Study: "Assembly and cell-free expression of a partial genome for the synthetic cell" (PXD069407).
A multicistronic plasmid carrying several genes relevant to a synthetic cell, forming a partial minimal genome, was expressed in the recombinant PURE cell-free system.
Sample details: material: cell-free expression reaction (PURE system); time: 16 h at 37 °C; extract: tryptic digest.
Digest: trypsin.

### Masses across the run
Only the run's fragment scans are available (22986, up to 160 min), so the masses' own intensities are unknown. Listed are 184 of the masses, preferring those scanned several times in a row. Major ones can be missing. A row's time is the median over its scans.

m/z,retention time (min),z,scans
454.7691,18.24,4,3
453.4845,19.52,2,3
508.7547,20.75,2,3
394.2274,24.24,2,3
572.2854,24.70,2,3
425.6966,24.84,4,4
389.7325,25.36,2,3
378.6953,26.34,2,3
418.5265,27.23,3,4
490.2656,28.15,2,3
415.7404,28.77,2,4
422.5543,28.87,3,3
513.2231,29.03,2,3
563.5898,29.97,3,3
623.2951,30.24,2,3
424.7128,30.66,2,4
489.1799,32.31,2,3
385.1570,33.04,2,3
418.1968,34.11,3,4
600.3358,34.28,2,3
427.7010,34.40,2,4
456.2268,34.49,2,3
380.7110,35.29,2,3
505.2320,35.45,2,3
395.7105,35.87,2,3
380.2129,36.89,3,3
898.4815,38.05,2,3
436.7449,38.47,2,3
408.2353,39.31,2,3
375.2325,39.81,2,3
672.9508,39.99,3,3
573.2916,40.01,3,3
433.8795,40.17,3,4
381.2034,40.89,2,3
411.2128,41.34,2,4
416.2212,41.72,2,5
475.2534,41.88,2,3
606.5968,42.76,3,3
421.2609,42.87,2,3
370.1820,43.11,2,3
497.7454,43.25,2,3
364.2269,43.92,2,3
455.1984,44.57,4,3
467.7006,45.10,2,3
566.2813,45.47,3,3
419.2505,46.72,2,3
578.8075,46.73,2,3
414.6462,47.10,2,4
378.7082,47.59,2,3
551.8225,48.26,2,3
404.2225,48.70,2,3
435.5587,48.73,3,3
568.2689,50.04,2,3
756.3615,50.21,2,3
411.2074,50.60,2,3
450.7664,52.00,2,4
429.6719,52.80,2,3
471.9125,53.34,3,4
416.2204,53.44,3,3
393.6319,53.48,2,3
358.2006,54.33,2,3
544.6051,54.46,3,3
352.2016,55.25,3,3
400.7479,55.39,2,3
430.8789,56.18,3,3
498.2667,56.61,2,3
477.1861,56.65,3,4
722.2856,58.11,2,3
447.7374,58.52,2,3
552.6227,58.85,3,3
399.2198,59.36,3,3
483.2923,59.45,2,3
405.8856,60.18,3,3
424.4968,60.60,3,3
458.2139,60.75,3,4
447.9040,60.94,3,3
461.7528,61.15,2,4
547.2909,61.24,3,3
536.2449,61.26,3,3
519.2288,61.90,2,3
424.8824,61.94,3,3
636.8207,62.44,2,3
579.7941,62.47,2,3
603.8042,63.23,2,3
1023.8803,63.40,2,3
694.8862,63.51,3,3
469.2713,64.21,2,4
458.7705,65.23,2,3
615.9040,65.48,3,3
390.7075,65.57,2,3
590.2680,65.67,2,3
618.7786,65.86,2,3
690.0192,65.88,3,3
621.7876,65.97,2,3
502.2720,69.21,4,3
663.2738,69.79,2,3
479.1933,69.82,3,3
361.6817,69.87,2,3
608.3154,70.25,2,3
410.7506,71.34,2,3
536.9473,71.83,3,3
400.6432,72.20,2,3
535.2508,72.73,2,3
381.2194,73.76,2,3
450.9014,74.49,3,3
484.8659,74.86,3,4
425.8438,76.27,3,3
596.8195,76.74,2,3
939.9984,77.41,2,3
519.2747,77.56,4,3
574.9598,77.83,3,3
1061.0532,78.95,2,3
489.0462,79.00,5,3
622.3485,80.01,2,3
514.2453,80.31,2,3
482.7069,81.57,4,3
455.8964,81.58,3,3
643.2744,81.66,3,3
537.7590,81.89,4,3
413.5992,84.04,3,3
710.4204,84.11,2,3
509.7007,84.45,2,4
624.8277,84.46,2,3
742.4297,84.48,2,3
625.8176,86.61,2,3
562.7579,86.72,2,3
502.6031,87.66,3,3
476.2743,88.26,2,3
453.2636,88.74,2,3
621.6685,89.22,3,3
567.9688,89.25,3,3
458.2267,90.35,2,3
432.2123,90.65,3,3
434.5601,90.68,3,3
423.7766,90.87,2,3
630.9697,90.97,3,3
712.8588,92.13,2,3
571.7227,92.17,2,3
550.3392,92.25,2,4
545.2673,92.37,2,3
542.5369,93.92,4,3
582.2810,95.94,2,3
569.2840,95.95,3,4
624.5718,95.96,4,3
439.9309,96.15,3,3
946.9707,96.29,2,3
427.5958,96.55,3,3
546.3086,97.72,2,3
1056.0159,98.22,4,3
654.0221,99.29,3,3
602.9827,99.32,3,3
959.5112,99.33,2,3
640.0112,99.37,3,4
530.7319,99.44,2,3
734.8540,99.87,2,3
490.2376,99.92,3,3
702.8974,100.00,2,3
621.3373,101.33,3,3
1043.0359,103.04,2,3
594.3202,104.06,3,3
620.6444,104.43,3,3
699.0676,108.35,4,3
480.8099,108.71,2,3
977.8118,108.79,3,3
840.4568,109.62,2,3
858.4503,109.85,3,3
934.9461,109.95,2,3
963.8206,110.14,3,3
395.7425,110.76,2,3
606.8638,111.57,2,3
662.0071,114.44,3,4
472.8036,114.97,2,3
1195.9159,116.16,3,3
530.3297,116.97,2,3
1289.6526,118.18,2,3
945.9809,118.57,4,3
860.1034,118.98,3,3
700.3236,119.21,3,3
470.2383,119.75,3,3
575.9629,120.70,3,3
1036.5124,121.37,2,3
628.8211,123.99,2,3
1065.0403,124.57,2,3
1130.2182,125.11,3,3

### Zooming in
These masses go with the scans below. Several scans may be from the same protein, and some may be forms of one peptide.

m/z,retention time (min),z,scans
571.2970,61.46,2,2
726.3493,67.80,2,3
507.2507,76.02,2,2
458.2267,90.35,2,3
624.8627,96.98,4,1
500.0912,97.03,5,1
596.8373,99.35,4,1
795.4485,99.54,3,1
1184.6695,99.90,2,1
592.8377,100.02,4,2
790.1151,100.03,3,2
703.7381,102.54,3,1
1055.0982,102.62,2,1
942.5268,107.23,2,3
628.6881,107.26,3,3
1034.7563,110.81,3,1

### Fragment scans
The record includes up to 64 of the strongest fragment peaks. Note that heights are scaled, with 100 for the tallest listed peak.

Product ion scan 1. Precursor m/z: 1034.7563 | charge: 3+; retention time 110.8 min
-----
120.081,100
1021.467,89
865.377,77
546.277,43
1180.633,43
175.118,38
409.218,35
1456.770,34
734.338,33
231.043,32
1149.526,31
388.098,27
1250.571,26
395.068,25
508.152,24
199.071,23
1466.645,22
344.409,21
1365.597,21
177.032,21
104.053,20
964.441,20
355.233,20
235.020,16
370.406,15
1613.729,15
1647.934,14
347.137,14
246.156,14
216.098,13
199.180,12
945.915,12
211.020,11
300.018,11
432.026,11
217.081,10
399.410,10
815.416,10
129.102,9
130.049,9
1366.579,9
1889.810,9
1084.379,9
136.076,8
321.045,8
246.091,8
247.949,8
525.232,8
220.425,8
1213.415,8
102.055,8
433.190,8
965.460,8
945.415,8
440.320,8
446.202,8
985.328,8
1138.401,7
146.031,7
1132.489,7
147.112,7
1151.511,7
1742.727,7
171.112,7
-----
Ranked matches: unknown

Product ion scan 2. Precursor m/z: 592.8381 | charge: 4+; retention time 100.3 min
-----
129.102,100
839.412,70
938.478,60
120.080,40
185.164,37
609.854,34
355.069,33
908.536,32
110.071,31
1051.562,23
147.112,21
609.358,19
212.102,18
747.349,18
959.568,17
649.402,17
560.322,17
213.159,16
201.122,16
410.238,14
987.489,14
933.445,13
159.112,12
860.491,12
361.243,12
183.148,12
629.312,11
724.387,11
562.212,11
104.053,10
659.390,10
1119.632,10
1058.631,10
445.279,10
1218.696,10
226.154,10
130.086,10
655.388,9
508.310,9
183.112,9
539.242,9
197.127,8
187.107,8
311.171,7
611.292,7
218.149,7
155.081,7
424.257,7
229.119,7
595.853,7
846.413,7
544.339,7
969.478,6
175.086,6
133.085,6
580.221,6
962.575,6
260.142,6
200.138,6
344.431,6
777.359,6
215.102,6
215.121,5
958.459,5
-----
Ranked matches: {"MKPKPVQVPGGVVLVDDTFTIK": 0.99}
Source protein: DNA polymerase (2, P03680, Bacillus phage phi29)
What each peak is: 147.112 [y1]; 361.243 [y3]; 508.310 [y4]; 609.358 [y5]; 724.387 [y6]; 839.412 [y7]; 938.478 [y8]; 1051.562 [y9]; 260.142 [b2]; 908.536 [b8]; 1119.632 [b11]; 560.322 [b11^2]; 1218.696 [b12]; 609.854 [b12^2]; 659.390 [b13^2]; 129.102 [y1-H2O]; 130.086 [y1-NH3]; 155.081 [PG internal]; 185.164 [VL-CO internal]; 187.107 [VD-CO internal]; 197.127 [PV internal]; 212.102 [PGG internal]; 213.159 [VL internal]; 215.102 [VD internal]; 226.154 [KP internal]; 311.171 [VPGG internal]; 410.238 [PGGVV internal]; 424.257 [PVQV internal]; 649.402 [PKPVQV internal]; 104.053 [Imm-M]; 120.080 [Imm-F]

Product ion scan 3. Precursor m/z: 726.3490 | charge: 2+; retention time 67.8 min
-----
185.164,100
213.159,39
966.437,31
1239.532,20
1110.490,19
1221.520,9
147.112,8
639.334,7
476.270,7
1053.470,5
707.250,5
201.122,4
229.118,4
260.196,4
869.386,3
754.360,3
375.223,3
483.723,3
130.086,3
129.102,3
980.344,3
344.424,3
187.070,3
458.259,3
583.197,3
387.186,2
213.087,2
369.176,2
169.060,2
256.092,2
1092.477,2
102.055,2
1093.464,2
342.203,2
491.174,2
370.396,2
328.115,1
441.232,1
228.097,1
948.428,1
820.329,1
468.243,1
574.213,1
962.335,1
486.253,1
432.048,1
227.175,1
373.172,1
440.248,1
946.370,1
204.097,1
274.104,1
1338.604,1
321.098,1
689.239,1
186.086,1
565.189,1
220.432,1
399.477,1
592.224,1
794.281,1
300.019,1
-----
Ranked matches: {"LVEGSPDDYTDIK": 0.99}
Source protein: DNA polymerase (2, P03680, Bacillus phage phi29)
What each peak is: 147.112 [y1]; 260.196 [y2]; 375.223 [y3]; 476.270 [y4]; 639.334 [y5]; 754.360 [y6]; 869.386 [y7]; 966.437 [y8]; 483.723 [y8^2]; 1053.470 [y9]; 1110.490 [y10]; 1239.532 [y11]; 1338.604 [y12]; 213.159 [b2]; 342.203 [b3]; 486.253 [b5]; 129.102 [y1-H2O]; 130.086 [y1-NH3]; 458.259 [y4-H2O]; 948.428 [y8-H2O]; 1092.477 [y10-H2O]; 1093.464 [y10-NH3]; 1221.520 [y11-H2O]; 468.243 [b5-H2O]; 185.164 [a2]; 169.060 [EG-H2O internal]; 187.070 [EG internal]; 201.122 [VE-CO internal]; 213.087 [PD internal]; 229.118 [VE internal]; 256.092 [EGS-H2O internal]; 274.104 [EGS internal]; 328.115 [PDD internal]; 373.172 [VEGS internal]; 491.174 [PDDY internal]; 592.224 [PDDYT internal]; 707.250 [PDDYTD internal]; 102.055 [Imm-E]

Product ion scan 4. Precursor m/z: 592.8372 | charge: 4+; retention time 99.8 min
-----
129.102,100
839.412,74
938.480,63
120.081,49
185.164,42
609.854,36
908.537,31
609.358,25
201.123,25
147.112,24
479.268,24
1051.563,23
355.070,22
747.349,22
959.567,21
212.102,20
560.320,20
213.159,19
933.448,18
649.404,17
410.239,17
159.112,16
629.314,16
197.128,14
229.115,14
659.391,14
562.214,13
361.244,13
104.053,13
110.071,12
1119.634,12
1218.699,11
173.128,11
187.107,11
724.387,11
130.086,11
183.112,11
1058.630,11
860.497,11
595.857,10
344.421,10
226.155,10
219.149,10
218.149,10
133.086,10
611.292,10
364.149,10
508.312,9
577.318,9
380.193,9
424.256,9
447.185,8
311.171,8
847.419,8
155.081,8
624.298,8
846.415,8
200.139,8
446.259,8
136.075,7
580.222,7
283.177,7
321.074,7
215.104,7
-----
Same precursor as scan 2. Shared peaks include that scan's y1, y3, y4, y5, y6, y7, y8 and y9.
Ranked matches: {"MKPKPVQVPGGVVLVDDTFTIK": 0.99}
Source protein: DNA polymerase (2, P03680, Bacillus phage phi29)
What each peak is: 147.112 [y1]; 361.244 [y3]; 508.312 [y4]; 609.358 [y5]; 724.387 [y6]; 839.412 [y7]; 938.480 [y8]; 1051.563 [y9]; 908.537 [b8]; 1119.634 [b11]; 560.320 [b11^2]; 1218.699 [b12]; 609.854 [b12^2]; 659.391 [b13^2]; 129.102 [y1-H2O]; 130.086 [y1-NH3]; 446.259 [b8-NH3^2]; 212.102 [PGG internal]; 311.171 [VPGG internal]; 364.149 [DTF internal]; 410.239 [PGGVV internal]; 424.256 [PVQV internal]; 649.404 [PKPVQV internal]; 104.053 [Imm-M]; 120.081 [Imm-F]
Another precursor seems to contribute: VEDATLVLSVGDEVEAK [z=3] - 218.149 [y2]; 629.314 [b6]; 747.349 [y7]; 846.415 [y8]; 933.448 [y9]

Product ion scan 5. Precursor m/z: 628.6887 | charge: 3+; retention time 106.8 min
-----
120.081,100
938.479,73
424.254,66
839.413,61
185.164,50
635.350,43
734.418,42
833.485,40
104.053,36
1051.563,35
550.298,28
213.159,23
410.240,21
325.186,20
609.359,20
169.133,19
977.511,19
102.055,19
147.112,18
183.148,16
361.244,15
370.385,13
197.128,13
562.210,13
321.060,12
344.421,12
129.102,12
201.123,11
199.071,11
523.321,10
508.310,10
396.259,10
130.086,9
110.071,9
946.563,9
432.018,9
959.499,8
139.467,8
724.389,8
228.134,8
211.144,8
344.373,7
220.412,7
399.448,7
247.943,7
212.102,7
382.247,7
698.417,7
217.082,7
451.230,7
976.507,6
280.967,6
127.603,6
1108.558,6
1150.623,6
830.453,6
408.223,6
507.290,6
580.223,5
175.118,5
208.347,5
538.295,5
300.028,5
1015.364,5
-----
Relative to scan 4, this peptide measures about 484.28 Da lighter. Shared peaks include scan 4's y1, y3, y4, y5, y6, y7, y8 and y9. Shifted by that mass: that scan's b8 to 424.254 (b4 here), b11 to 635.350 (b7 here), b12 to 734.418 (b8 here).
Ranked matches: {"PVQVPGGVVLVDDTFTIK": 0.99}
Source protein: DNA polymerase (2, P03680, Bacillus phage phi29)
What each peak is: 147.112 [y1]; 361.244 [y3]; 508.310 [y4]; 609.359 [y5]; 724.389 [y6]; 839.413 [y7]; 938.479 [y8]; 1051.563 [y9]; 1150.623 [y10]; 197.128 [b2]; 325.186 [b3]; 424.254 [b4]; 635.350 [b7]; 734.418 [b8]; 833.485 [b9]; 946.563 [b10]; 129.102 [y1-H2O]; 130.086 [y1-NH3]; 169.133 [a2]; 396.259 [a4]; 185.164 [VL-CO internal]; 199.071 [DT-H2O internal]; 212.102 [PGG internal]; 213.159 [VL internal]; 217.082 [DT internal]; 228.134 [VQ internal]; 410.240 [PGGVV internal]; 523.321 [PGGVVL internal]; 120.081 [Imm-F]

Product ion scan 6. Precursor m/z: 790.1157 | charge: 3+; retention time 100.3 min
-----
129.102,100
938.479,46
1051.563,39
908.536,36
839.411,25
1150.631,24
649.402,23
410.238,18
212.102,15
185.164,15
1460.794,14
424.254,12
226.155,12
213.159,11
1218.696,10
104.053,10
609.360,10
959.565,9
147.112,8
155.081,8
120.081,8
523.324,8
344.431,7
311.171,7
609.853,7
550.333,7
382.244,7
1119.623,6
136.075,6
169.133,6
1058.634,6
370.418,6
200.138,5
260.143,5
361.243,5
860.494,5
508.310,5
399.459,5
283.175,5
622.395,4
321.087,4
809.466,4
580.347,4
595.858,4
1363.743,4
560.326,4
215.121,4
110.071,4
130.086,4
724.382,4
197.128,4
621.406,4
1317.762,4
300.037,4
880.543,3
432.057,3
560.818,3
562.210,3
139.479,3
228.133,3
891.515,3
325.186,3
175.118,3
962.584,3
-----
Same neutral mass as scan 2, in a different charge state and at about the same time. The peaks in common include that scan's y1, y3, y4, y5, y6, y7, y8 and y9.
Ranked matches: {"MKPKPVQVPGGVVLVDDTFTIK": 0.99}
Source protein: DNA polymerase (2, P03680, Bacillus phage phi29)
What each peak is: 147.112 [y1]; 361.243 [y3]; 508.310 [y4]; 609.360 [y5]; 724.382 [y6]; 839.411 [y7]; 938.479 [y8]; 1051.563 [y9]; 1150.631 [y10]; 1363.743 [y13]; 1460.794 [y14]; 260.143 [b2]; 809.466 [b7]; 908.536 [b8]; 1119.623 [b11]; 1218.696 [b12]; 609.853 [b12^2]; 1317.762 [b13]; 129.102 [y1-H2O]; 130.086 [y1-NH3]; 891.515 [b8-NH3]; 880.543 [a8]; 155.081 [PG internal]; 169.133 [PV-CO internal]; 185.164 [VL-CO internal]; 197.128 [PV internal]; 200.138 [VQ-CO internal]; 212.102 [PGG internal]; 213.159 [VL internal]; 226.155 [KP internal]; 228.133 [VQ internal]; 311.171 [VPGG internal]; 325.186 [PVQ internal]; 410.238 [PGGVV internal]; 424.254 [PVQV internal]; 523.324 [PGGVVL internal]; 550.333 [PKPVQ internal]; 649.402 [PKPVQV internal]; 104.053 [Imm-M]; 120.081 [Imm-F]

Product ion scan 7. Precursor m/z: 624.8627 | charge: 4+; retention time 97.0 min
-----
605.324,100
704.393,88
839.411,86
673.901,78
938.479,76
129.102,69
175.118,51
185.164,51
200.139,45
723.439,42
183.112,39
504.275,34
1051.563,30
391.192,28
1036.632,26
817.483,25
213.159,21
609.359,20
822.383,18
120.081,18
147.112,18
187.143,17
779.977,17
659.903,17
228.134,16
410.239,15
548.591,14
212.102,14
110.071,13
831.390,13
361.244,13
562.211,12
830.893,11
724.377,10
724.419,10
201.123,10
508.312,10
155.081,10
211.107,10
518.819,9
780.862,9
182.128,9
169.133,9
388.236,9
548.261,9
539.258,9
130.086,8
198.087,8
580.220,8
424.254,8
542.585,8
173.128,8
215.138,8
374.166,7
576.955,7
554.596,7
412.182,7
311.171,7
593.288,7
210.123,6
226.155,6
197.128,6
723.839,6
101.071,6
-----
Compared with scan 6, this peptide measures about 128.10 Da heavier. Shared peaks include scan 6's y1, y3, y4, y5, y7, y8 and y9. Moved by the same mass, divided by the ion's charge: that scan's b2 to 388.236 (b3 here), b8 to 1036.632 (b9 here), b12^2 to 673.901 (b13^2 here).
Ranked matches: {"KMKPKPVQVPGGVVLVDDTFTIK": 0.99}
Source protein: DNA polymerase (2, P03680, Bacillus phage phi29)
What each peak is: 147.112 [y1]; 361.244 [y3]; 508.312 [y4]; 609.359 [y5]; 839.411 [y7]; 938.479 [y8]; 1051.563 [y9]; 388.236 [b3]; 130.086 [b3^3]; 1036.632 [b9]; 518.819 [b9^2]; 673.901 [b13^2]; 723.439 [b14^2]; 779.977 [b15^2]; 129.102 [y1-H2O]; 822.383 [y7-NH3]; 212.102 [PGG internal]; 311.171 [VPGG internal]; 410.239 [PGGVV internal]; 424.254 [PVQV internal]; 101.071 [Imm-Q]; 120.081 [Imm-F]
Another precursor seems to contribute: QVSDGVAHIHASFNNTIVTITDR [z=4] - 175.118 [y1]; 228.134 [b2]; 391.192 [y3]; 504.275 [y4]; 605.324 [y5]; 704.393 [y6]

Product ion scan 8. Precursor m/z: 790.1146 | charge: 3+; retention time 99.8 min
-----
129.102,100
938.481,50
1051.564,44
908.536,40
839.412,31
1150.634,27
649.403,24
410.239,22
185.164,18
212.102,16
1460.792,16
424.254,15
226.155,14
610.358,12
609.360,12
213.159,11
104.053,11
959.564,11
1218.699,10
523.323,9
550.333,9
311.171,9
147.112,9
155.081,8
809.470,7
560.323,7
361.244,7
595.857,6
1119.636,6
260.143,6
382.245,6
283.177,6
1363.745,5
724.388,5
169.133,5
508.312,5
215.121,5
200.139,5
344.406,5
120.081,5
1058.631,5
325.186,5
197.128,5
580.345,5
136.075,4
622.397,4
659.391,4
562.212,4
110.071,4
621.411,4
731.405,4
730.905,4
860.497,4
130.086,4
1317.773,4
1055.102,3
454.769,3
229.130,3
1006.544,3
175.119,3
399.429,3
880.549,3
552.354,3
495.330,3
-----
The same neutral mass as scan 2, at another charge. Shared peaks include that scan's y1, y3, y4, y5, y6, y7, y8 and y9.
Ranked matches: {"MKPKPVQVPGGVVLVDDTFTIK": 0.99}
Source protein: DNA polymerase (2, P03680, Bacillus phage phi29)
What each peak is: 147.112 [y1]; 361.244 [y3]; 508.312 [y4]; 609.360 [y5]; 724.388 [y6]; 839.412 [y7]; 938.481 [y8]; 1051.564 [y9]; 1150.634 [y10]; 1363.745 [y13]; 1460.792 [y14]; 730.905 [y14^2]; 1055.102 [y20^2]; 260.143 [b2]; 809.470 [b7]; 908.536 [b8]; 454.769 [b8^2]; 1119.636 [b11]; 560.323 [b11^2]; 1218.699 [b12]; 1317.773 [b13]; 659.391 [b13^2]; 129.102 [y1-H2O]; 130.086 [y1-NH3]; 155.081 [PG internal]; 169.133 [PV-CO internal]; 185.164 [VL-CO internal]; 197.128 [PV internal]; 212.102 [PGG internal]; 213.159 [VL internal]; 226.155 [KP internal]; 311.171 [VPGG internal]; 325.186 [PVQ internal]; 410.239 [PGGVV internal]; 424.254 [PVQV internal]; 523.323 [PGGVVL internal]; 550.333 [PKPVQ internal]; 649.403 [PKPVQV internal]; 104.053 [Imm-M]; 120.081 [Imm-F]; 731.405 [y14^2 isotope]

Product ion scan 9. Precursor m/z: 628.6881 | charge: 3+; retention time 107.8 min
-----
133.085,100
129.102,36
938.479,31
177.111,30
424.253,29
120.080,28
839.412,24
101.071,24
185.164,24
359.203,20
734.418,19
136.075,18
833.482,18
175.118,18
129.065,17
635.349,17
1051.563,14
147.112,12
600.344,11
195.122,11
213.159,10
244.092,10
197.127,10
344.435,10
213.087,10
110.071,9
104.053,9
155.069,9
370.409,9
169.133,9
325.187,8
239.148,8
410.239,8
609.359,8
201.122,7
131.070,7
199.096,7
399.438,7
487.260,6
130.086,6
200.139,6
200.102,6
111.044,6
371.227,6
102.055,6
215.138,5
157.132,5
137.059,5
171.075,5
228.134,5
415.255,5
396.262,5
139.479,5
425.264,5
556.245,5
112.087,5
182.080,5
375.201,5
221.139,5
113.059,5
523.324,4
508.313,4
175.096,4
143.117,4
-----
The same precursor as scan 5. The peaks in common include scan 5's b8, b9, y1, y4, y5, y7, y8 and y9.
Ranked matches: {"PVQVPGGVVLVDDTFTIK": 0.99}
Source protein: DNA polymerase (2, P03680, Bacillus phage phi29)
What each peak is: 147.112 [y1]; 508.313 [y4]; 609.359 [y5]; 839.412 [y7]; 938.479 [y8]; 1051.563 [y9]; 197.127 [b2]; 325.187 [b3]; 424.253 [b4]; 635.349 [b7]; 734.418 [b8]; 833.482 [b9]; 129.102 [y1-H2O]; 130.086 [y1-NH3]; 169.133 [a2]; 396.262 [a4]; 410.239 [PGGVV internal]; 523.324 [PGGVVL internal]; 101.071 [Imm-Q]; 120.080 [Imm-F]

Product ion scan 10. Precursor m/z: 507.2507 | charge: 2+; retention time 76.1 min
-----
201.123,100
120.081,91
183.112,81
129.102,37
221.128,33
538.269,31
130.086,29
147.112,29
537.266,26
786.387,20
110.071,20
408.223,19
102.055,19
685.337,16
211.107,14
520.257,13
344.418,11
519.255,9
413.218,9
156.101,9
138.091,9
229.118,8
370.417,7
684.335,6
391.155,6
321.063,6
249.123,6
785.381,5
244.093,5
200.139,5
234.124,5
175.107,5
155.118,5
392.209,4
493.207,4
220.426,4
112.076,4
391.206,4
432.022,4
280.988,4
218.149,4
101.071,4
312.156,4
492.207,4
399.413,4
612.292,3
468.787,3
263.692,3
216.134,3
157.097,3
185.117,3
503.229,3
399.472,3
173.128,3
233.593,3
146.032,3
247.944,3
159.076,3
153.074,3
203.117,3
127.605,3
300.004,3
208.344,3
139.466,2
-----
Ranked matches: {"EVTFENFK": 0.99}
Source protein: DNA polymerase (2, P03680, Bacillus phage phi29)
What each peak is: 147.112 [y1]; 408.223 [y3]; 537.266 [y4]; 684.335 [y5]; 785.381 [y6]; 229.118 [b2]; 129.102 [y1-H2O]; 130.086 [y1-NH3]; 519.255 [y4-H2O]; 211.107 [b2-H2O]; 312.156 [b3-H2O]; 102.055 [a1]; 201.123 [a2]; 221.128 [TF-CO internal]; 244.093 [EN internal]; 249.123 [TF internal]; 492.207 [TFEN internal]; 120.081 [Imm-F]

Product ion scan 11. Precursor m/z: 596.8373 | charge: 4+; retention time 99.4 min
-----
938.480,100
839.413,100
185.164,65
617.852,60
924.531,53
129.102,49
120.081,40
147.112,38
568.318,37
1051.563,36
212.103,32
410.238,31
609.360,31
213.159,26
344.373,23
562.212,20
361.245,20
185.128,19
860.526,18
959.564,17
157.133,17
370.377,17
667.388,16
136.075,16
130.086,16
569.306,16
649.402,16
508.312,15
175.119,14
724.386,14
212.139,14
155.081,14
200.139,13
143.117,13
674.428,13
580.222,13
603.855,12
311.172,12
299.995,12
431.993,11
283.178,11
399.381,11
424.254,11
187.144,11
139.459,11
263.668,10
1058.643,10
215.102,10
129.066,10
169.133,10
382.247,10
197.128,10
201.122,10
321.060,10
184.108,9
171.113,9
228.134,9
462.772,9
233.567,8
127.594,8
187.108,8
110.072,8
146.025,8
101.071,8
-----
Relative to scan 6, the neutral mass is about 15.99 Da heavier. Recurring here: scan 6's y1, y3, y4, y5, y6, y7, y8 and y9. Moved by the same mass, divided by the ion's charge: that scan's b8 to 924.531, b12^2 to 617.852.
Ranked matches: {"M[Oxidation]KPKPVQVPGGVVLVDDTFTIK": 0.98}
Source protein: DNA polymerase (2, P03680, Bacillus phage phi29)
What each peak is: 147.112 [y1]; 361.245 [y3]; 508.312 [y4]; 609.360 [y5]; 724.386 [y6]; 839.413 [y7]; 938.480 [y8]; 1051.563 [y9]; 924.531 [b8]; 462.772 [b8^2]; 568.318 [b11^2]; 617.852 [b12^2]; 667.388 [b13^2]; 129.102 [y1-H2O]; 130.086 [y1-NH3]; 212.139 [b2-CH4SO]; 155.081 [PG internal]; 169.133 [PV-CO internal]; 185.164 [VL-CO internal]; 187.108 [VD-CO internal]; 197.128 [PV internal]; 200.139 [VQ-CO internal]; 212.103 [PGG internal]; 213.159 [VL internal]; 215.102 [VD internal]; 228.134 [VQ internal]; 311.172 [VPGG internal]; 410.238 [PGGVV internal]; 424.254 [PVQV internal]; 649.402 [PKPVQV internal]; 101.071 [Imm-Q]; 120.081 [Imm-F]

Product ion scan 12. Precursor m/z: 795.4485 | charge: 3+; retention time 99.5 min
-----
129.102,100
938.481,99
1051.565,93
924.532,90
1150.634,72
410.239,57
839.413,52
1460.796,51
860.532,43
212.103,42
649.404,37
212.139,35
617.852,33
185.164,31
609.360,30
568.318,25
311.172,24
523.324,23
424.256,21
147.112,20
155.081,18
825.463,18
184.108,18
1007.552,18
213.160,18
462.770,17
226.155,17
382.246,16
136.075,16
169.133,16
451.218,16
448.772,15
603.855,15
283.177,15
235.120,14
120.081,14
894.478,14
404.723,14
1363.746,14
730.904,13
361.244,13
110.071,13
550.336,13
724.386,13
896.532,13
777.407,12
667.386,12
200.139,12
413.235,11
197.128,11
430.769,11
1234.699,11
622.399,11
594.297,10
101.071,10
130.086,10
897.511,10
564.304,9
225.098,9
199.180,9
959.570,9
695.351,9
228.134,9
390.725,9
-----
Same neutral mass as scan 11, in a different charge state and at about the same time. The peaks in common include that scan's b13^2, y1, y3, y5, y6, y7, y8 and y9.
Ranked matches: {"M[Oxidation]KPKPVQVPGGVVLVDDTFTIK": 0.99}
Source protein: DNA polymerase (2, P03680, Bacillus phage phi29)
What each peak is: 147.112 [y1]; 361.244 [y3]; 609.360 [y5]; 724.386 [y6]; 839.413 [y7]; 938.481 [y8]; 1051.565 [y9]; 1150.634 [y10]; 1363.746 [y13]; 1460.796 [y14]; 730.904 [y14^2]; 825.463 [b7]; 413.235 [b7^2]; 924.532 [b8]; 462.770 [b8^2]; 568.318 [b11^2]; 1234.699 [b12]; 617.852 [b12^2]; 667.386 [b13^2]; 129.102 [y1-H2O]; 130.086 [y1-NH3]; 212.139 [b2-CH4SO]; 404.723 [b7-NH3^2]; 860.532 [b8-CH4SO]; 896.532 [a8]; 155.081 [PG internal]; 169.133 [PV-CO internal]; 185.164 [VL-CO internal]; 197.128 [PV internal]; 200.139 [VQ-CO internal]; 212.103 [PGG internal]; 213.160 [VL internal]; 226.155 [KP internal]; 228.134 [VQ internal]; 311.172 [VPGG internal]; 410.239 [PGGVV internal]; 424.256 [PVQV internal]; 523.324 [PGGVVL internal]; 550.336 [PKPVQ internal]; 649.404 [PKPVQV internal]; 101.071 [Imm-Q]; 120.081 [Imm-F]

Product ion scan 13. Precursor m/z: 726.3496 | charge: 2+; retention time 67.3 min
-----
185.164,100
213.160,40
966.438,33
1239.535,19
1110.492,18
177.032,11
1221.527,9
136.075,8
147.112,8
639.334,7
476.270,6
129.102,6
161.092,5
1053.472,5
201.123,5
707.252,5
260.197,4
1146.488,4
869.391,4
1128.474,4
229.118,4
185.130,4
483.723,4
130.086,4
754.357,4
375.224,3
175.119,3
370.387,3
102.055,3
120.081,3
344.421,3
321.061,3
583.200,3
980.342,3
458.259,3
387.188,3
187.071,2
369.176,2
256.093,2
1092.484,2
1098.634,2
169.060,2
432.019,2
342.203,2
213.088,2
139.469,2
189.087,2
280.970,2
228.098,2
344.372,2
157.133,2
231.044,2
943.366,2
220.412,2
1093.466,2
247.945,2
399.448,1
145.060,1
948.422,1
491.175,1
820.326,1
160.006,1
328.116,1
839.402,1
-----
The same precursor as scan 3. Shared peaks include scan 3's y5, y6, y7, y8, y8^2, y9, y10 and y11.
Ranked matches: {"LVEGSPDDYTDIK": 0.99}
Source protein: DNA polymerase (2, P03680, Bacillus phage phi29)
What each peak is: 147.112 [y1]; 260.197 [y2]; 375.224 [y3]; 476.270 [y4]; 639.334 [y5]; 754.357 [y6]; 869.391 [y7]; 966.438 [y8]; 483.723 [y8^2]; 1053.472 [y9]; 1110.492 [y10]; 1239.535 [y11]; 213.160 [b2]; 342.203 [b3]; 129.102 [y1-H2O]; 130.086 [y1-NH3]; 458.259 [y4-H2O]; 369.176 [y6-NH3^2]; 948.422 [y8-H2O]; 1092.484 [y10-H2O]; 1093.466 [y10-NH3]; 1221.527 [y11-H2O]; 185.164 [a2]; 145.060 [GS internal]; 169.060 [EG-H2O internal]; 187.071 [EG internal]; 201.123 [VE-CO internal]; 213.088 [PD internal]; 229.118 [VE internal]; 328.116 [PDD internal]; 491.175 [PDDY internal]; 707.252 [PDDYTD internal]; 102.055 [Imm-E]; 136.075 [Imm-Y]

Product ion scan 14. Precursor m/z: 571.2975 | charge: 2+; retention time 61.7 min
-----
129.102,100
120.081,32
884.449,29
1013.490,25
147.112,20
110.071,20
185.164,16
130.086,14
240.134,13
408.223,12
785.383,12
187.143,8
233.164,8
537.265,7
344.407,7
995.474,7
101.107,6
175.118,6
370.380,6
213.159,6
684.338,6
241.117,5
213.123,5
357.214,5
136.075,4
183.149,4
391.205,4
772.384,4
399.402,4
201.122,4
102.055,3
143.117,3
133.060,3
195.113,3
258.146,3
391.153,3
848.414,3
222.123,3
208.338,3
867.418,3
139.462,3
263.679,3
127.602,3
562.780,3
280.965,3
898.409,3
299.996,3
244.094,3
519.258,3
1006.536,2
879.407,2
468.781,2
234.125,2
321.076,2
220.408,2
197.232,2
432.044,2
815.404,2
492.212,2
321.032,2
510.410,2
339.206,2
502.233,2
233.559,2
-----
Compared with scan 10, this peptide measures about 128.09 Da heavier. Recurring here: scan 10's y1, y3, y4, y5 and y6. Moved by the same mass: that scan's b2 to 357.214 (b3 here).
Ranked matches: {"KEVTFENFK": 0.99}
Source protein: DNA polymerase (2, P03680, Bacillus phage phi29)
What each peak is: 147.112 [y1]; 408.223 [y3]; 537.265 [y4]; 684.338 [y5]; 785.383 [y6]; 884.449 [y7]; 1013.490 [y8]; 258.146 [b2]; 357.214 [b3]; 848.414 [b7]; 995.474 [b8]; 129.102 [y1-H2O]; 130.086 [y1-NH3]; 519.258 [y4-H2O]; 867.418 [y7-NH3]; 240.134 [b2-H2O]; 241.117 [b2-NH3]; 339.206 [b3-H2O]; 101.107 [a1]; 562.780 [parent-NH3^2]; 201.122 [VT internal]; 244.094 [EN internal]; 102.055 [Imm-E]; 120.081 [Imm-F]

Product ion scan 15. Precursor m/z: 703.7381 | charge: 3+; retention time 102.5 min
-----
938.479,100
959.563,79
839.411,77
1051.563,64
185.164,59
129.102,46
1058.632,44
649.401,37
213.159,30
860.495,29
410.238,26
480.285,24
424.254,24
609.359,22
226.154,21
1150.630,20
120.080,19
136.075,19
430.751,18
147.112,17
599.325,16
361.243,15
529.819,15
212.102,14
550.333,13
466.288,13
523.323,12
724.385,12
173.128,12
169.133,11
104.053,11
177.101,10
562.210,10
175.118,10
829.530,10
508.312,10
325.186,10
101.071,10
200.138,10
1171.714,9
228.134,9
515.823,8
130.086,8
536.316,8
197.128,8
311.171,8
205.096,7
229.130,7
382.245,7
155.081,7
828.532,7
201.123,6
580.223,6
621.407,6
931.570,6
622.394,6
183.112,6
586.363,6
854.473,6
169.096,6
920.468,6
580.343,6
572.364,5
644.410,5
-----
Compared with scan 5, the neutral mass is about 225.15 Da heavier. Recurring here: that scan's y3, y4, y5, y6, y7, y8, y9 and y10. Shifted by that mass: that scan's b3 to 550.333 (b5 here), b4 to 649.401 (b6 here), b7 to 860.495 (b9 here), b8 to 959.563 (b10 here), b9 to 1058.632 (b11 here).
Ranked matches: {"PKPVQVPGGVVLVDDTFTIK": 0.99}
Source protein: DNA polymerase (2, P03680, Bacillus phage phi29)
What each peak is: 147.112 [y1]; 361.243 [y3]; 508.312 [y4]; 609.359 [y5]; 724.385 [y6]; 839.411 [y7]; 938.479 [y8]; 1051.563 [y9]; 1150.630 [y10]; 226.154 [b2]; 550.333 [b5]; 649.401 [b6]; 860.495 [b9]; 430.751 [b9^2]; 959.563 [b10]; 480.285 [b10^2]; 1058.632 [b11]; 529.819 [b11^2]; 1171.714 [b12]; 586.363 [b12^2]; 129.102 [y1-H2O]; 130.086 [y1-NH3]; 920.468 [y8-H2O]; 621.407 [a6]; 931.570 [a10]; 155.081 [PG internal]; 169.133 [PV-CO internal]; 185.164 [VL-CO internal]; 197.128 [PV internal]; 200.138 [VQ-CO internal]; 212.102 [PGG internal]; 213.159 [VL internal]; 228.134 [VQ internal]; 311.171 [VPGG internal]; 325.186 [PVQ internal]; 410.238 [PGGVV internal]; 424.254 [PVQV internal]; 523.323 [PGGVVL internal]; 101.071 [Imm-Q]; 120.080 [Imm-F]

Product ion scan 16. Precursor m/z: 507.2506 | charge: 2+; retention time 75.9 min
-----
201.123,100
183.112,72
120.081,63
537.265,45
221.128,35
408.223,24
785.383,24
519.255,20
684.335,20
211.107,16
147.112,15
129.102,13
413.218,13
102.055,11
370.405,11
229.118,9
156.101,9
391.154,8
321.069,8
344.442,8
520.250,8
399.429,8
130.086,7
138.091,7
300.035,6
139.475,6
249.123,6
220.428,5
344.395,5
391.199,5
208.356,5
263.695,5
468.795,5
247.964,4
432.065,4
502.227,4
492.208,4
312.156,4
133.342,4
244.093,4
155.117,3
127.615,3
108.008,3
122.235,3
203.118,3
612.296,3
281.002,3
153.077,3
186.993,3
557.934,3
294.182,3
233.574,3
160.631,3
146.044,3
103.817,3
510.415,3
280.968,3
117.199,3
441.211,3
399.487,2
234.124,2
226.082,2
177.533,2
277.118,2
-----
The same precursor as scan 10 and at about the same time. Shared peaks include scan 10's b2, y1, y3, y4, y5 and y6.
Ranked matches: {"EVTFENFK": 0.99}
Source protein: DNA polymerase (2, P03680, Bacillus phage phi29)
What each peak is: 147.112 [y1]; 294.182 [y2]; 408.223 [y3]; 537.265 [y4]; 684.335 [y5]; 785.383 [y6]; 229.118 [b2]; 129.102 [y1-H2O]; 130.086 [y1-NH3]; 391.199 [y3-NH3]; 519.255 [y4-H2O]; 211.107 [b2-H2O]; 312.156 [b3-H2O]; 102.055 [a1]; 201.123 [a2]; 221.128 [TF-CO internal]; 226.082 [EN-H2O internal]; 244.093 [EN internal]; 249.123 [TF internal]; 277.118 [FE internal]; 492.208 [TFEN internal]; 120.081 [Imm-F]

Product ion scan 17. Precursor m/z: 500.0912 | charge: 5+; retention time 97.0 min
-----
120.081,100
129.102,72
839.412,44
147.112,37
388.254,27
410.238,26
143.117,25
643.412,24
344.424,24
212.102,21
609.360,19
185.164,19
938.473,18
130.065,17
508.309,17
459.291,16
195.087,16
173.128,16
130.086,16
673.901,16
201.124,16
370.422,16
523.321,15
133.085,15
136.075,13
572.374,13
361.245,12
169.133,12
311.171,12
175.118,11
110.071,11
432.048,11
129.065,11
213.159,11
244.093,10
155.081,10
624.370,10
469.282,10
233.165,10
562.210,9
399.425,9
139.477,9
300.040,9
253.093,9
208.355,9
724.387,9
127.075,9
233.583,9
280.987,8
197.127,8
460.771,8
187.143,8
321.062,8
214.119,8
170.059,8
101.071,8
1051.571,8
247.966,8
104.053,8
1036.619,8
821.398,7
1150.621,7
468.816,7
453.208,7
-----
Same neutral mass as scan 7, at another charge and at about the same time. Recurring here: that scan's b13^2, y1, y3, y4, y5, y7, y8 and y9.
Ranked matches: {"KMKPKPVQVPGGVVLVDDTFTIK": 0.99}
Source protein: DNA polymerase (2, P03680, Bacillus phage phi29)
What each peak is: 147.112 [y1]; 361.245 [y3]; 508.309 [y4]; 609.360 [y5]; 724.387 [y6]; 839.412 [y7]; 938.473 [y8]; 1051.571 [y9]; 1150.621 [y10]; 130.086 [b3^3]; 469.282 [b8^2]; 1036.619 [b9]; 624.370 [b12^2]; 673.901 [b13^2]; 129.102 [y1-H2O]; 821.398 [y7-H2O]; 460.771 [b8-NH3^2]; 212.102 [PGG internal]; 214.119 [GGV internal]; 311.171 [VPGG internal]; 410.238 [PGGVV internal]; 523.321 [PGGVVL internal]; 101.071 [Imm-Q]; 104.053 [Imm-M]; 120.081 [Imm-F]

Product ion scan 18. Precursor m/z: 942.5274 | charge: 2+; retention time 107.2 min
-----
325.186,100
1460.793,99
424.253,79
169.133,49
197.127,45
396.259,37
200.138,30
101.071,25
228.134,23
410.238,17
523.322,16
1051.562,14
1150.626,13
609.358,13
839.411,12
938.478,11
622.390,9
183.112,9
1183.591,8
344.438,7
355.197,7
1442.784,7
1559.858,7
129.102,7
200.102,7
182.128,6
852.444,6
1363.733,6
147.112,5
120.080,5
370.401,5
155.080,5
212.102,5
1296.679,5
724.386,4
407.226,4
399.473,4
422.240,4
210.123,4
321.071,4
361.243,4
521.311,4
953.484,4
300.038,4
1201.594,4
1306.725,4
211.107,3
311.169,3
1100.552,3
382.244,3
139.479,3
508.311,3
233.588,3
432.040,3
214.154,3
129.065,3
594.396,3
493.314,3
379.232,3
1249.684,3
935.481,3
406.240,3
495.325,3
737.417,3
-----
Same neutral mass as scan 9, in a different charge state. Shared peaks include scan 9's b3, b4, y1, y4, y5, y7, y8 and y9.
Ranked matches: {"PVQVPGGVVLVDDTFTIK": 0.99}
Source protein: DNA polymerase (2, P03680, Bacillus phage phi29)
What each peak is: 147.112 [y1]; 361.243 [y3]; 508.311 [y4]; 609.358 [y5]; 724.386 [y6]; 839.411 [y7]; 938.478 [y8]; 1051.562 [y9]; 1150.626 [y10]; 1306.725 [y12]; 1363.733 [y13]; 1460.793 [y14]; 1559.858 [y15]; 197.127 [b2]; 325.186 [b3]; 424.253 [b4]; 521.311 [b5]; 129.102 [y1-H2O]; 1442.784 [y14-H2O]; 406.240 [b4-H2O]; 407.226 [b4-NH3]; 169.133 [a2]; 396.259 [a4]; 493.314 [a5]; 155.080 [PG internal]; 200.138 [VQ-CO internal]; 212.102 [PGG internal]; 228.134 [VQ internal]; 311.169 [VPGG internal]; 410.238 [PGGVV internal]; 523.322 [PGGVVL internal]; 101.071 [Imm-Q]; 120.080 [Imm-F]

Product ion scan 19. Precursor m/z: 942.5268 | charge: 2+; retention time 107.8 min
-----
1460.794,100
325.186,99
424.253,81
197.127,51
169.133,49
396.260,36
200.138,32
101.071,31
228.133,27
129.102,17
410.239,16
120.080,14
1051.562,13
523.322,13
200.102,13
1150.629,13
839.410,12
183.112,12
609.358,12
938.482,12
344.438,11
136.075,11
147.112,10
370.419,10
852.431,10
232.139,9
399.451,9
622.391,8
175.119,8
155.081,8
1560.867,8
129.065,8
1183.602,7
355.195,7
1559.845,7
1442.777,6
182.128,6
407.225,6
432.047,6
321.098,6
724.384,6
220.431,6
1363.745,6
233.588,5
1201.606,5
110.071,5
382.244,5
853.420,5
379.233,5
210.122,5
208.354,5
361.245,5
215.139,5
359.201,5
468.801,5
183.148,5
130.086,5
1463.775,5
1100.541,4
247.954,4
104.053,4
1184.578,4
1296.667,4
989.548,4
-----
The same precursor as scan 18. Recurring here: that scan's y5, y6, y7, y8, y9, y10, y13 and y14.
Ranked matches: {"PVQVPGGVVLVDDTFTIK": 0.99}
Source protein: DNA polymerase (2, P03680, Bacillus phage phi29)
What each peak is: 147.112 [y1]; 361.245 [y3]; 609.358 [y5]; 724.384 [y6]; 839.410 [y7]; 938.482 [y8]; 1051.562 [y9]; 1150.629 [y10]; 1363.745 [y13]; 1460.794 [y14]; 197.127 [b2]; 325.186 [b3]; 424.253 [b4]; 129.102 [y1-H2O]; 130.086 [y1-NH3]; 1442.777 [y14-H2O]; 407.225 [b4-NH3]; 169.133 [a2]; 396.260 [a4]; 155.081 [PG internal]; 200.138 [VQ-CO internal]; 215.139 [TI internal]; 228.133 [VQ internal]; 410.239 [PGGVV internal]; 523.322 [PGGVVL internal]; 101.071 [Imm-Q]; 120.080 [Imm-F]

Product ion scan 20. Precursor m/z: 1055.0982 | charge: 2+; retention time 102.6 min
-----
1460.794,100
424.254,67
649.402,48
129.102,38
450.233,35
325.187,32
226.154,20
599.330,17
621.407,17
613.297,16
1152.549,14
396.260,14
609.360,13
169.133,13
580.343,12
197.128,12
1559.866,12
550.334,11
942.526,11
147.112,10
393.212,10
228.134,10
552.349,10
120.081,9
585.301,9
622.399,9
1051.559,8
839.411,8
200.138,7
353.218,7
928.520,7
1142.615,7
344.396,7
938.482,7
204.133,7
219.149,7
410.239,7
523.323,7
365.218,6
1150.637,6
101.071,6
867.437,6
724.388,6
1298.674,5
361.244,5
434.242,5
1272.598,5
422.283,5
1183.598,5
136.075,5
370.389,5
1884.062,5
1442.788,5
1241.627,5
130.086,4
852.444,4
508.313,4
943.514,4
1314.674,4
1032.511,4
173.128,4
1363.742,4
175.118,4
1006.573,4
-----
The same neutral mass as scan 15, at another charge and at about the same time. The peaks in common include scan 15's y3, y4, y5, y6, y7, y8, y9 and y10.
Ranked matches: {"PKPVQVPGGVVLVDDTFTIK": 0.99}
Source protein: DNA polymerase (2, P03680, Bacillus phage phi29)
What each peak is: 147.112 [y1]; 361.244 [y3]; 508.313 [y4]; 609.360 [y5]; 724.388 [y6]; 839.411 [y7]; 938.482 [y8]; 1051.559 [y9]; 1150.637 [y10]; 1363.742 [y13]; 1460.794 [y14]; 1559.866 [y15]; 1884.062 [y18]; 942.526 [y18^2]; 1006.573 [y19^2]; 226.154 [b2]; 550.334 [b5]; 649.402 [b6]; 129.102 [y1-H2O]; 130.086 [y1-NH3]; 1442.788 [y14-H2O]; 621.407 [a6]; 325.187 [PVQ internal]; 410.239 [PGGVV internal]; 424.254 [PVQV internal]; 523.323 [PGGVVL internal]; 101.071 [Imm-Q]; 120.081 [Imm-F]

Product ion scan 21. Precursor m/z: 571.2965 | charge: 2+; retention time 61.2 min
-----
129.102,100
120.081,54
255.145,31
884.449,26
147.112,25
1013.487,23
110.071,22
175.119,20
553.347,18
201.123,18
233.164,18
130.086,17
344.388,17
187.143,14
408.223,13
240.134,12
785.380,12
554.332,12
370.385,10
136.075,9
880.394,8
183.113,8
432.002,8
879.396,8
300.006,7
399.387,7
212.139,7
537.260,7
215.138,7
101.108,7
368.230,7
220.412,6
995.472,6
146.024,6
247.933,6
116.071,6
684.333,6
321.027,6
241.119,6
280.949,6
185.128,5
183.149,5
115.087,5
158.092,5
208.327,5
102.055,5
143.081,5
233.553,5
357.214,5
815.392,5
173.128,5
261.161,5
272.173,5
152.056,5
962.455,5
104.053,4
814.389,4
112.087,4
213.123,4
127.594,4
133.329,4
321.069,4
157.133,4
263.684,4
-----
Same precursor as scan 14. Shared peaks include that scan's b8, y1, y3, y4, y5, y6, y7 and y8.
Ranked matches: {"KEVTFENFK": 0.99}
Source protein: DNA polymerase (2, P03680, Bacillus phage phi29)
What each peak is: 147.112 [y1]; 408.223 [y3]; 537.260 [y4]; 684.333 [y5]; 785.380 [y6]; 884.449 [y7]; 1013.487 [y8]; 357.214 [b3]; 995.472 [b8]; 129.102 [y1-H2O]; 130.086 [y1-NH3]; 240.134 [b2-H2O]; 241.119 [b2-NH3]; 101.108 [a1]; 102.055 [Imm-E]; 120.081 [Imm-F]

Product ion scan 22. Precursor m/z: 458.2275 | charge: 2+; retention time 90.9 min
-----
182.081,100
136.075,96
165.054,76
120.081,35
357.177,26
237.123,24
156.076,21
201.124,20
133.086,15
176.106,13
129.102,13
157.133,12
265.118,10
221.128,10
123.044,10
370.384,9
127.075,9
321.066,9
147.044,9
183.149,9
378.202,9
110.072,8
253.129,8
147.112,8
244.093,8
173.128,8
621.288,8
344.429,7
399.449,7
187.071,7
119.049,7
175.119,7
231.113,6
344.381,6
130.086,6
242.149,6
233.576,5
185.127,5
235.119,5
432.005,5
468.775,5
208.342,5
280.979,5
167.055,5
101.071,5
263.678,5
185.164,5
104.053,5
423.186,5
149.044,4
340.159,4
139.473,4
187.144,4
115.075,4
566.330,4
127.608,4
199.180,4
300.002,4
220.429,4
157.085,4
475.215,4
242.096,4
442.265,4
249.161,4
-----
Ranked matches: {"TYIQDIY": 0.90}
Source protein: DNA polymerase (2, P03680, Bacillus phage phi29)
What each peak is: 182.081 [y1]; 265.118 [b2]; 378.202 [b3]; 621.288 [b5]; 237.123 [a2]; 357.177 [IQD internal]; 101.071 [Imm-Q]; 136.075 [Imm-Y]

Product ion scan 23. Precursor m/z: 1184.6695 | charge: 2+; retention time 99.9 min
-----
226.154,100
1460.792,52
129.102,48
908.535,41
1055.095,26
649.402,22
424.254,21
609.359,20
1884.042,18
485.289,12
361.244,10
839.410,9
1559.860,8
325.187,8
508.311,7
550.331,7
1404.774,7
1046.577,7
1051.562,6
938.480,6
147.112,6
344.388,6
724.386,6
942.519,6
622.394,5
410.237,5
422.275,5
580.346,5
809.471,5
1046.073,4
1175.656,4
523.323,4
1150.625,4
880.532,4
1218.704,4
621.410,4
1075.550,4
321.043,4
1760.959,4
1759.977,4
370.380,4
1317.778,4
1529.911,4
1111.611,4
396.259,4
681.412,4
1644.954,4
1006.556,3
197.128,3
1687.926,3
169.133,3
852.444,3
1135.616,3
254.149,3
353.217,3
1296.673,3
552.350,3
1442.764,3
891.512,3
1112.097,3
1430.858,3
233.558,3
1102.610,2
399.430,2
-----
The same neutral mass as scan 6, at another charge and at about the same time. Recurring here: that scan's y4, y5, y6, y7, y8, y9, y10 and y14.
Ranked matches: {"MKPKPVQVPGGVVLVDDTFTIK": 0.99}
Source protein: DNA polymerase (2, P03680, Bacillus phage phi29)
What each peak is: 147.112 [y1]; 361.244 [y3]; 508.311 [y4]; 609.359 [y5]; 724.386 [y6]; 839.410 [y7]; 938.480 [y8]; 1051.562 [y9]; 1150.625 [y10]; 1460.792 [y14]; 1559.860 [y15]; 1687.926 [y16]; 1884.042 [y18]; 942.519 [y18^2]; 1006.556 [y19^2]; 485.289 [b4]; 681.412 [b6]; 809.471 [b7]; 908.535 [b8]; 1218.704 [b12]; 1317.778 [b13]; 1430.858 [b14]; 1529.911 [b15]; 1644.954 [b16]; 1759.977 [b17]; 1111.611 [b21^2]; 129.102 [y1-H2O]; 1442.764 [y14-H2O]; 891.512 [b8-NH3]; 1102.610 [b11-NH3]; 1046.073 [b20-H2O^2]; 1175.656 [parent-H2O^2]; 169.133 [PV-CO internal]; 197.128 [PV internal]; 226.154 [KP internal]; 254.149 [VPG internal]; 325.187 [PVQ internal]; 410.237 [PGGVV internal]; 422.275 [PKPV internal]; 424.254 [PVQV internal]; 523.323 [PGGVVL internal]; 550.331 [PKPVQ internal]; 649.402 [PKPVQV internal]; 1046.577 [b20-H2O^2 isotope]

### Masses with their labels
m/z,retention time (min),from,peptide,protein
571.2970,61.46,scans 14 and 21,KEVTFENFK,DNA polymerase (P03680)
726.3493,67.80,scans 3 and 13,LVEGSPDDYTDIK,DNA polymerase (P03680)
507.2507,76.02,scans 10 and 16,EVTFENFK,DNA polymerase (P03680)
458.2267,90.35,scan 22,TYIQDIY,DNA polymerase (P03680)
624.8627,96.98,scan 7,KMKPKPVQVPGGVVLVDDTFTIK,DNA polymerase (P03680)
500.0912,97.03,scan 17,KMKPKPVQVPGGVVLVDDTFTIK,DNA polymerase (P03680)
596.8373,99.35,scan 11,M[Oxidation]KPKPVQVPGGVVLVDDTFTIK,DNA polymerase (P03680)
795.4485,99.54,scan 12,M[Oxidation]KPKPVQVPGGVVLVDDTFTIK,DNA polymerase (P03680)
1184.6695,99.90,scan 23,MKPKPVQVPGGVVLVDDTFTIK,DNA polymerase (P03680)
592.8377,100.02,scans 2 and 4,MKPKPVQVPGGVVLVDDTFTIK,DNA polymerase (P03680)
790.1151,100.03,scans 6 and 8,MKPKPVQVPGGVVLVDDTFTIK,DNA polymerase (P03680)
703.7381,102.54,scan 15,PKPVQVPGGVVLVDDTFTIK,DNA polymerase (P03680)
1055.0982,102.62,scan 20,PKPVQVPGGVVLVDDTFTIK,DNA polymerase (P03680)
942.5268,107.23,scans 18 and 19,PVQVPGGVVLVDDTFTIK,DNA polymerase (P03680)
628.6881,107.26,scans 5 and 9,PVQVPGGVVLVDDTFTIK,DNA polymerase (P03680)
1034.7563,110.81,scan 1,no label,-

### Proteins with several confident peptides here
- Scans 2, 3, 4, 5, 6, 7, 8, 9, 10, 11, 12, 13, 14, 15, 16, 17, 18, 19, 20, 21, 22 and 23: 8 peptides of DNA polymerase (2, P03680, Bacillus phage phi29). These scans cover residues 499-505, 513-525, 539-547 and 553-575 of its 575 residues.